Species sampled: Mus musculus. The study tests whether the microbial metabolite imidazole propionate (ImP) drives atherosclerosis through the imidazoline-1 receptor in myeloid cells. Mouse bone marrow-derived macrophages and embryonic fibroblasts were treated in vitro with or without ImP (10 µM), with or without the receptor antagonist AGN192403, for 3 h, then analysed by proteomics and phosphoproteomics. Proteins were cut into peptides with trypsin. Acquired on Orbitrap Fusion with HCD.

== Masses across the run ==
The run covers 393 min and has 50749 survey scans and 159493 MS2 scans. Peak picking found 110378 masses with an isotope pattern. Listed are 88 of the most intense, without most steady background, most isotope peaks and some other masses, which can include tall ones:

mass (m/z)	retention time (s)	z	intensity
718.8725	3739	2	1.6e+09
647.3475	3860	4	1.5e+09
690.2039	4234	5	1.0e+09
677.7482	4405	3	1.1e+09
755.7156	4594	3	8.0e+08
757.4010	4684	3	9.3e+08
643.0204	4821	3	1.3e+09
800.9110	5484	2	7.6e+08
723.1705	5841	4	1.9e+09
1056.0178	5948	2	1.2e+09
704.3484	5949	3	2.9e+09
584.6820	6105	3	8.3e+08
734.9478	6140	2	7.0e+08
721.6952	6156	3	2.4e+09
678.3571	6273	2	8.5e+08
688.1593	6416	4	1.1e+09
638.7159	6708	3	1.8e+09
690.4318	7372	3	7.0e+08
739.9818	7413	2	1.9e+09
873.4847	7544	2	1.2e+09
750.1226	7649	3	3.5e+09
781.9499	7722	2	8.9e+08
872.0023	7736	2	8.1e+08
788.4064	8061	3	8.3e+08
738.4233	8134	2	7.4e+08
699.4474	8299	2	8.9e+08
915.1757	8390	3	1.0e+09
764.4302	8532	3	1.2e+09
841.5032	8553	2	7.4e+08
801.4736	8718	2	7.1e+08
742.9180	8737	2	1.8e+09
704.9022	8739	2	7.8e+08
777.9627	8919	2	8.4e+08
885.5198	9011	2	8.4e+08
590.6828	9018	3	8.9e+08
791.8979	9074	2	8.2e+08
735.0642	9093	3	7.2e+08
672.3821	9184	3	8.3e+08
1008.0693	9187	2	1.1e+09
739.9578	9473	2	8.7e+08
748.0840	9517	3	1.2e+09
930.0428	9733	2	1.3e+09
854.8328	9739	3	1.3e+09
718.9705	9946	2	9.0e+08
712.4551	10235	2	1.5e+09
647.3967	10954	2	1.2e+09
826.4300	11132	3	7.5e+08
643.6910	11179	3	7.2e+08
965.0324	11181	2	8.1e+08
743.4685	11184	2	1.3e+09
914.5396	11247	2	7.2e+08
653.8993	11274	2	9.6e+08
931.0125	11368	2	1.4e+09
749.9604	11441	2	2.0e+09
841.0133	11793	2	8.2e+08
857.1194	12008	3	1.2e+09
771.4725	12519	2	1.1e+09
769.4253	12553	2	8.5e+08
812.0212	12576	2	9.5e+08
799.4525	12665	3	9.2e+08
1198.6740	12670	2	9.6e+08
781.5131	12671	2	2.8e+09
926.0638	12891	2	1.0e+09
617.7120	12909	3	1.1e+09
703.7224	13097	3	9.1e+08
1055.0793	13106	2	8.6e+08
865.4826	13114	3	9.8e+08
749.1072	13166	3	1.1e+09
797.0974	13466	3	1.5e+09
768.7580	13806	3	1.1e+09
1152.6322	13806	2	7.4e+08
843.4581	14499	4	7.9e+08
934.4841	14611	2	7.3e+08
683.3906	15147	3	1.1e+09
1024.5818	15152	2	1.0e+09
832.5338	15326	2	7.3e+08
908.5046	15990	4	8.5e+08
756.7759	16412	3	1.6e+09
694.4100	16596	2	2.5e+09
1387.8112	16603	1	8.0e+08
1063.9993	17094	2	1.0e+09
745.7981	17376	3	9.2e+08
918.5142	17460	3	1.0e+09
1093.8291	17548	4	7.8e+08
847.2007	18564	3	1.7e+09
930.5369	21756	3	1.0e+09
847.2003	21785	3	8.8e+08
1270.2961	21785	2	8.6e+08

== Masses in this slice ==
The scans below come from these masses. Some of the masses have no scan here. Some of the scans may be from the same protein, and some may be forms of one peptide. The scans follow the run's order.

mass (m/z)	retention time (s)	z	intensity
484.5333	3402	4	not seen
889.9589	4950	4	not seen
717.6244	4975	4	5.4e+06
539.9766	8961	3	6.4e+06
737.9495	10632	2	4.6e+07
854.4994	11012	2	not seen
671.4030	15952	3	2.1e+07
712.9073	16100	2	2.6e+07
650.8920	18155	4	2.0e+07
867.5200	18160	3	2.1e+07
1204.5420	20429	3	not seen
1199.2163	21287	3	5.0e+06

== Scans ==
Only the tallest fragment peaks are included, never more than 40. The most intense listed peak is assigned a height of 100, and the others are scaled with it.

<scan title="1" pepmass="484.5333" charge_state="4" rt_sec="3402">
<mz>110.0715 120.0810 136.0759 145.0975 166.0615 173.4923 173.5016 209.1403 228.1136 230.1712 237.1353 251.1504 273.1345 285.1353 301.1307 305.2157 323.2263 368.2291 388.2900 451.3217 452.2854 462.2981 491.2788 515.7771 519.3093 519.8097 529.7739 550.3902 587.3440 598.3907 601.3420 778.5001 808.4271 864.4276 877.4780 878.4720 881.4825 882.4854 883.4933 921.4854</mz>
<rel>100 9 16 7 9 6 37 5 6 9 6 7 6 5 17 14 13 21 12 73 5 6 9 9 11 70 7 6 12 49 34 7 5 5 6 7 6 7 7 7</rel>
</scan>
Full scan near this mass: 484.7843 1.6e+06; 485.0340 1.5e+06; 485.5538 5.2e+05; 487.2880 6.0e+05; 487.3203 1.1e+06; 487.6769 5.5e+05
Sequence: TALHVAAAEGHVEVVK[TMTpro]
Certainty: 0.60
Lower-ranked matches: other (prob. 0.40)
Source protein: Glutaminase kidney isoform, mitochondrial (Gls, D3Z7P3), if the peptide is right
Fragment ions:
ion	m/z
immonium H	110.0715
y1	451.3217
whole tag	305.2157
a2	145.0975
y4	778.5001
b11++	529.7739
b10	921.4854
y2	550.3902

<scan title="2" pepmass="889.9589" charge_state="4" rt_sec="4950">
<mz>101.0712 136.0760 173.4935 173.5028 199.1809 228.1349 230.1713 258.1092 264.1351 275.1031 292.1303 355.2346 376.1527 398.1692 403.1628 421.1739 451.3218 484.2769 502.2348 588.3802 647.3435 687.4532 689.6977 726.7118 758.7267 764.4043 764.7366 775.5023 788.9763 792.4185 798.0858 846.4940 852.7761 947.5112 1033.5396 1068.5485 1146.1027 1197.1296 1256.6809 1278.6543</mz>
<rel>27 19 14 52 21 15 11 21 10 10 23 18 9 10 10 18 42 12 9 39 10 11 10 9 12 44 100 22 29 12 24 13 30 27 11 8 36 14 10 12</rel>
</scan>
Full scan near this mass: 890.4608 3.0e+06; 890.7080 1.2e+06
Sequence: ILQEYQVQYTPQGDSDDGK[TMTpro]GNQTVHK[TMTpro]
Certainty: 0.90
Lower-ranked matches: none
Source protein: Glutaminase kidney isoform, mitochondrial (Gls, D3Z7P3)
Fragment ions:
ion	m/z
y16+++ 13C	764.7366
y16+++	764.4043
y1	451.3218
y2	588.3802
y16++	1146.1027
y9++	788.9763
y12++	947.5112
immonium Q	101.0712
y17+++	798.0858
internal YQ	292.1303
a2	199.1809
internal QE	258.1092
immonium Y	136.0760
b3	355.2346
internal QEY	421.1739
internal QV	228.1349
y10++	846.4940
b4	484.2769
y3	687.4532
y14++	1033.5396
internal QEY-H2O	403.1628
internal YQ-CO	264.1351
internal PQGD	398.1692
b5	647.3435

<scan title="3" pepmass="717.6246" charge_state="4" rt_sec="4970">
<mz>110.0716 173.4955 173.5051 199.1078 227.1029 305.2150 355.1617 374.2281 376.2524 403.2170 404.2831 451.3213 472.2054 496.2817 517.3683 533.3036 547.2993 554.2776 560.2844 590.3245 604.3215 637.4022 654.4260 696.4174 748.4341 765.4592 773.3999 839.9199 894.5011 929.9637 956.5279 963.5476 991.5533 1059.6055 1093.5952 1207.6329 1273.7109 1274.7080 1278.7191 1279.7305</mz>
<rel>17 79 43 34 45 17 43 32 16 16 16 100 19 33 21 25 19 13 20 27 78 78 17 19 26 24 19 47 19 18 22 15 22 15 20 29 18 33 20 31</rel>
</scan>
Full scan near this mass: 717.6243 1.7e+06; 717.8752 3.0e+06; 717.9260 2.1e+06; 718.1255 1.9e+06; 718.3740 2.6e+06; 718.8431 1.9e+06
Sequence: [TMTpro]-VLHAC[Carbamidomethyl]AHNPTGTDPTPEQWK[TMTpro]
Certainty: 0.99
Lower-ranked matches: none
Source protein: Aspartate aminotransferase, cytoplasmic (Got1, P05201)
Fragment ions:
ion	m/z
y1	451.3213
b8++	604.3215
y2	637.4022
b13++	839.9199
internal PE	227.1029
internal PEQ	355.1617
internal PT	199.1078
y5++	496.2817
b8	1207.6329
y3-NH3	748.4341
y3	765.4592
b6	956.5279
y5	991.5533
b2	517.3683
b7	1093.5952
b13+++	560.2844
b12-H2O++	773.3999
internal PTGTD	472.2054
y4	894.5011
b7++	547.2993
b15-H2O++	929.9637
whole tag	305.2150
b3	654.4260
immonium H	110.0716
b1	404.2831
b8+++	403.2170

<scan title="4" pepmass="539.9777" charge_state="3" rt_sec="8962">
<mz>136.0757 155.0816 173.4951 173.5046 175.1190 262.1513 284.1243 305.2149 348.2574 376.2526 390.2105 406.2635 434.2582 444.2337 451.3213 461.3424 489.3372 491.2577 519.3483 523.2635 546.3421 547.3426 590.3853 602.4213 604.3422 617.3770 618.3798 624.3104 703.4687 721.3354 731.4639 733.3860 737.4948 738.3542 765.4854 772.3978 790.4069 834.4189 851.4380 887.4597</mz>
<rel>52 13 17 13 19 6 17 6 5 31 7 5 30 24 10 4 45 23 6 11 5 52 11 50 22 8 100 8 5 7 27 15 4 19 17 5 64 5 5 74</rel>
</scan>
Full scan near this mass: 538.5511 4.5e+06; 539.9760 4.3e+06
Sequence: [TMTpro]-ELALPGELTQSR
Certainty: 0.99
Lower-ranked matches: none
Source protein: Vacuolar protein sorting-associated protein 26A (Vps26a, P40336)
Fragment ions:
ion	m/z
b3	618.3798
y8	887.4597
y7	790.4069
b2	547.3426
b1	434.2582
b4	731.4639
y8++	444.2337
y4	491.2577
y5	604.3422
y1	175.1190
internal PGE	284.1243
y6	733.3860
internal PG	155.0816
a3	590.3853
y3	390.2105
a2	519.3483
whole tag	305.2149
y2	262.1513
a4	703.4687
y7-H2O	772.3978
a1	406.2635

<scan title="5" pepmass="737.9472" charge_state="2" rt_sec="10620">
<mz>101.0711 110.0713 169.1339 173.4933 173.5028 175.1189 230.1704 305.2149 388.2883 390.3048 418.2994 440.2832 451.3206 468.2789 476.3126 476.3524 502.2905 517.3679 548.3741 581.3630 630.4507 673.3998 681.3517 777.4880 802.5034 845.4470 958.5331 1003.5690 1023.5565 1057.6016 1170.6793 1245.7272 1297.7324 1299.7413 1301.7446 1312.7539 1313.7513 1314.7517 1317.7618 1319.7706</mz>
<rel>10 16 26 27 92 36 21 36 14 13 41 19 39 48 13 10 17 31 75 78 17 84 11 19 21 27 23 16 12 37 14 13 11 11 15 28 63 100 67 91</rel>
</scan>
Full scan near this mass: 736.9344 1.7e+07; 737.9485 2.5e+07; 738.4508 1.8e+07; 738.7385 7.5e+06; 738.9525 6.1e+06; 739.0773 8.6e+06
Sequence: [TMTpro]-LVLGDNSLAIR
Certainty: 0.99
Lower-ranked matches: none
Source protein: Aspartate aminotransferase, cytoplasmic (Got1, P05201)
Fragment ions:
ion	m/z
y6	673.3998
b1	418.2994
y10	1057.6016
y1	175.1189
whole tag	305.2149
b2	517.3679
y8	845.4470
y9	958.5331
b5	802.5034
b3	630.4507
b7	1003.5690
b9-NH3	1170.6793
a1	390.3048

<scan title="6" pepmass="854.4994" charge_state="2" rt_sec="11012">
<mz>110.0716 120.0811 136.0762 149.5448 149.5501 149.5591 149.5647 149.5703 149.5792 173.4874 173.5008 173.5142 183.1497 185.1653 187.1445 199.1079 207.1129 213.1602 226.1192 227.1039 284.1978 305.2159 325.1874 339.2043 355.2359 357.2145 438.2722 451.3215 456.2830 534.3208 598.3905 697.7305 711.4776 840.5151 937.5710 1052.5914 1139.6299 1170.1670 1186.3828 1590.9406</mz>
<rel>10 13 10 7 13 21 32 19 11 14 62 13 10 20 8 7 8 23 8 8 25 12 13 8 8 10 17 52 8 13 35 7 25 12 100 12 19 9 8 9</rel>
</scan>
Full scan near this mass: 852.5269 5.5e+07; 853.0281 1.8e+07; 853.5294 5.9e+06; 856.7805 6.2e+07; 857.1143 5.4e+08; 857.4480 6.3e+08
Sequence: IVAATLSDPELFK[TMTpro]
Certainty: 0.99
Lower-ranked matches: none
Source protein: Aspartate aminotransferase, cytoplasmic (Got1, P05201)
Fragment ions:
ion	m/z
y5	937.5710
y1	451.3215
y2	598.3905
y3	711.4776
b3	284.1978
b2	213.1602
a2	185.1653
y7	1139.6299
b5-H2O	438.2722
immonium F	120.0811
y4	840.5151
whole tag	305.2159
y6	1052.5914
internal AATL	357.2145
b5	456.2830
b4	355.2359
internal PE	227.1039
internal PE-CO	199.1079

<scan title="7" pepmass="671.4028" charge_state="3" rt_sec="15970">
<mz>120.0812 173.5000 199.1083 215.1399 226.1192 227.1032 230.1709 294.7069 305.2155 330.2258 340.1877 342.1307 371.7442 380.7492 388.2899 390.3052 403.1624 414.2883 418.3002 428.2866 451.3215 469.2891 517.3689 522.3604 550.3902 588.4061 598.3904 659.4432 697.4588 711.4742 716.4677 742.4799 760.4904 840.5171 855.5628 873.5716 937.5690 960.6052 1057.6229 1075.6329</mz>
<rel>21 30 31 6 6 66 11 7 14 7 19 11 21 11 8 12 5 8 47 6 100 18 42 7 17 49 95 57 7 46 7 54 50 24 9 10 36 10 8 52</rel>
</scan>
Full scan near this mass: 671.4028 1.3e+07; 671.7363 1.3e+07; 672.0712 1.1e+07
Compared with scan 6, the neutral mass is about 304.20 Da heavier. Recurring here: that scan's y1, y2, y3, y4 and y5. Shifted by that mass: scan 6's b2 to 517.3689, b3 to 588.4061, b4 to 659.4432, b5 to 760.4904.
Sequence: [TMTpro]-IVAATLSDPELFK[TMTpro]
Certainty: 0.99
Lower-ranked matches: none
Source protein: Aspartate aminotransferase, cytoplasmic (Got1, P05201)
Fragment ions:
ion	m/z
y1	451.3215
y2	598.3904
internal PE	227.1032
b4	659.4432
b5-H2O	742.4799
b8	1075.6329
b5	760.4904
b3	588.4061
b1	418.3002
y3	711.4742
b2	517.3689
y5	937.5690
internal PE-CO	199.1083
y4	840.5171
immonium F	120.0812
internal PEL	340.1877
y5++	469.2891
whole tag	305.2155
a1	390.3052
internal DPE	342.1307
b7	960.6052
b6	873.5716
b6-H2O	855.5628
b8-H2O	1057.6229
internal TL	215.1399

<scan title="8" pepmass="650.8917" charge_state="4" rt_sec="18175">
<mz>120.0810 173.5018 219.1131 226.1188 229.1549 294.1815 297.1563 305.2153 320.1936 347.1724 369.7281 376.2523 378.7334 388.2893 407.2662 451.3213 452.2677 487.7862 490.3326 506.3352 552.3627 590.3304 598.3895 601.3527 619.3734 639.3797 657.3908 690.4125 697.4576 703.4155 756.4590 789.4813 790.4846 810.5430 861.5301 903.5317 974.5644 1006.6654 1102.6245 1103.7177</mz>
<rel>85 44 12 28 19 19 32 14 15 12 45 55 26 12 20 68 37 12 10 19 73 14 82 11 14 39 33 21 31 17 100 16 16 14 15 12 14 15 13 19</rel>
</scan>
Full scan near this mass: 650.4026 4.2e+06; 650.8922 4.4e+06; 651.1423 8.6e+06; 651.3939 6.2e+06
Sequence: [TMTpro]-APPSVFAQVPQAPPVLVFK[TMTpro]
Certainty: 0.99
Lower-ranked matches: none
Source protein: Aspartate aminotransferase, cytoplasmic (Got1, P05201)
Fragment ions:
ion	m/z
b5	756.4590
immonium F	120.0810
y2	598.3895
y7++	552.3627
y1	451.3213
b1	376.2523
b4-H2O	639.3797
b4	657.3908
internal PQA	297.1563
y3	697.4576
internal PQ	226.1188
internal PPVL	407.2662
y7	1103.7177
internal PPV	294.1815
internal PPVLV	506.3352
y6	1006.6654
b7	974.5644
y4	810.5430
internal PQAPPV	590.3304
whole tag	305.2153
b8	1102.6245
b6	903.5317
internal FAQ	347.1724
internal FA	219.1131

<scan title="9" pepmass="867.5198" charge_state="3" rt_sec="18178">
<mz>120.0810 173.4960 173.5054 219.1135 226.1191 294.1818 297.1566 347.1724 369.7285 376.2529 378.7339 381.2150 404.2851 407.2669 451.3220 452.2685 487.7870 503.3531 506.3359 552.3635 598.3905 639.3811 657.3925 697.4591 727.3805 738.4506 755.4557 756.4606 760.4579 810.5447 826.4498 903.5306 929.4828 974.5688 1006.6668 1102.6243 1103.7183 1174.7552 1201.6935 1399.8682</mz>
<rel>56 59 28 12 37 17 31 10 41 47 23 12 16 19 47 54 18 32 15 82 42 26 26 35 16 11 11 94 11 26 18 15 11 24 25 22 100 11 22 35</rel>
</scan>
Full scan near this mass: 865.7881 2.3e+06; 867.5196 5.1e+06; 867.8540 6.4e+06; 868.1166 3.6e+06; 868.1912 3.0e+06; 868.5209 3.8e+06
The same neutral mass as scan 8, at another charge and at about the same time. The peaks in common include that scan's b8, y1, y2, y3, y4, y6, y7 and y7++.
Sequence: [TMTpro]-APPSVFAQVPQAPPVLVFK[TMTpro]
Certainty: 0.99
Lower-ranked matches: none
Source protein: Aspartate aminotransferase, cytoplasmic (Got1, P05201)
Fragment ions:
ion	m/z
y7	1103.7183
b5	756.4606
y7++	552.3635
immonium F	120.0810
b1	376.2529
y1	451.3220
y2	598.3905
internal PQ	226.1191
y10	1399.8682
y3	697.4591
internal PQA	297.1566
b4-H2O	639.3811
y4	810.5447
b4	657.3925
y6	1006.6668
b7	974.5688
b9	1201.6935
b8	1102.6243
internal PPVL	407.2669
internal PPV	294.1818
b6	903.5306
internal PPVLV	506.3359
internal FA	219.1135
internal PPSV	381.2150
y8	1174.7552
b5-H2O	738.4506
internal FAQ	347.1724

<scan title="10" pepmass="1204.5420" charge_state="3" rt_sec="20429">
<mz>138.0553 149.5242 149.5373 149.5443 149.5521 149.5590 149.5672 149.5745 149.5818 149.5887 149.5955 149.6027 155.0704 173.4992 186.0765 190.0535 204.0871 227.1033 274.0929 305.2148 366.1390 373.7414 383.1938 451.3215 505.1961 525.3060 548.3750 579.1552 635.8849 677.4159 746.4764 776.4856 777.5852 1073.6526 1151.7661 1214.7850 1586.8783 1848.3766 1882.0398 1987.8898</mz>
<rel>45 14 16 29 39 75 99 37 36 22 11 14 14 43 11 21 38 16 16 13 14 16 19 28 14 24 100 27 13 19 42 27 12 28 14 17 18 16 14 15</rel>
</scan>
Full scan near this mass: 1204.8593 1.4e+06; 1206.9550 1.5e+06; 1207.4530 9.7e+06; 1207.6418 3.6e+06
Sequence: [Acetyl]-M[Oxidation]DNC[Carbamidomethyl]YDPGLDGIPEYDDFEFSPSIVEPK[TMTpro]
Certainty: 0.90
Lower-ranked matches: none
Source protein: Nuclear factor NF-kappa-B p100 subunit (Nfkb2, Q9WTK5)
Fragment ions:
ion	m/z
y2	548.3750
y1	451.3215
y7	1073.6526
y4	776.4856
b4	579.1552
b1	190.0535
y3	677.4159
internal DPGL	383.1938
internal PEYD	505.1961
whole tag	305.2148

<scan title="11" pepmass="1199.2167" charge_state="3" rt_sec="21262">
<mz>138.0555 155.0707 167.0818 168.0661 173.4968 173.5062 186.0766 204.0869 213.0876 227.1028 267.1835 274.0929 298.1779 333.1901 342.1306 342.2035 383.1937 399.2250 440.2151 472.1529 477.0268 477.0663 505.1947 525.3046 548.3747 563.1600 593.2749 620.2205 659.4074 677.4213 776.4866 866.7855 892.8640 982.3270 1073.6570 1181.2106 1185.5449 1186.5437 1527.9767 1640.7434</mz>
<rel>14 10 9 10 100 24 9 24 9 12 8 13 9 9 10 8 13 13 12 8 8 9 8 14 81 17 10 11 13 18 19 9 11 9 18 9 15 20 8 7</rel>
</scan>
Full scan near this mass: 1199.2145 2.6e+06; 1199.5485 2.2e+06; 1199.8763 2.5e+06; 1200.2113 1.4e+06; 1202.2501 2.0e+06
Compared with scan 10, the neutral mass is about 15.98 Da lighter. Shared peaks include scan 10's y2, y3, y4 and y7.
Sequence: [Acetyl]-MDNC[Carbamidomethyl]YDPGLDGIPEYDDFEFSPSIVEPK[TMTpro]
Certainty: 0.60
Lower-ranked matches: other (prob. 0.40)
Source protein: Nuclear factor NF-kappa-B p100 subunit (Nfkb2, Q9WTK5), if the peptide is right
Fragment ions:
ion	m/z
y2	548.3747
y4	776.4866
y7	1073.6570
y3	677.4213
b4	563.1600
y3-H2O	659.4074
internal LDGI	399.2250
internal DPGL	383.1937
internal PGLDG	440.2151
internal PEYDD	620.2205
internal PSI	298.1779
internal IVE	342.2035
internal PEYD	505.1947

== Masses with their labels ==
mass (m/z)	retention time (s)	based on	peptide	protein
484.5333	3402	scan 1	TALHVAAAEGHVEVVK[TMTpro] (uncertain)	Gls, if the peptide is right
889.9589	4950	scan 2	ILQEYQVQYTPQGDSDDGK[TMTpro]GNQTVHK[TMTpro]	Gls
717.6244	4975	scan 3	[TMTpro]-VLHAC[Carbamidomethyl]AHNPTGTDPTPEQWK[TMTpro]	Got1
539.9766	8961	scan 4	[TMTpro]-ELALPGELTQSR	Vps26a
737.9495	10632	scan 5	[TMTpro]-LVLGDNSLAIR	Got1
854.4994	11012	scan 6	IVAATLSDPELFK[TMTpro]	Got1
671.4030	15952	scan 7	[TMTpro]-IVAATLSDPELFK[TMTpro]	Got1
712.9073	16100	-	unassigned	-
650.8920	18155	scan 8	[TMTpro]-APPSVFAQVPQAPPVLVFK[TMTpro]	Got1
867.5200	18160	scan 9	[TMTpro]-APPSVFAQVPQAPPVLVFK[TMTpro]	Got1
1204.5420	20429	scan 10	[Acetyl]-M[Oxidation]DNC[Carbamidomethyl]YDPGLDGIPEYDDFEFSPSIVEPK[TMTpro]	Nfkb2
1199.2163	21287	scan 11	[Acetyl]-MDNC[Carbamidomethyl]YDPGLDGIPEYDDFEFSPSIVEPK[TMTpro] (uncertain)	Nfkb2, if the peptide is right

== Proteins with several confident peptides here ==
- Scans 3, 5, 6, 7, 8 and 9: 4 peptides of Aspartate aminotransferase, cytoplasmic (Got1, P05201). These scans cover residues 2-20, 87-97, 188-207 and 306-318 of its 413 residues.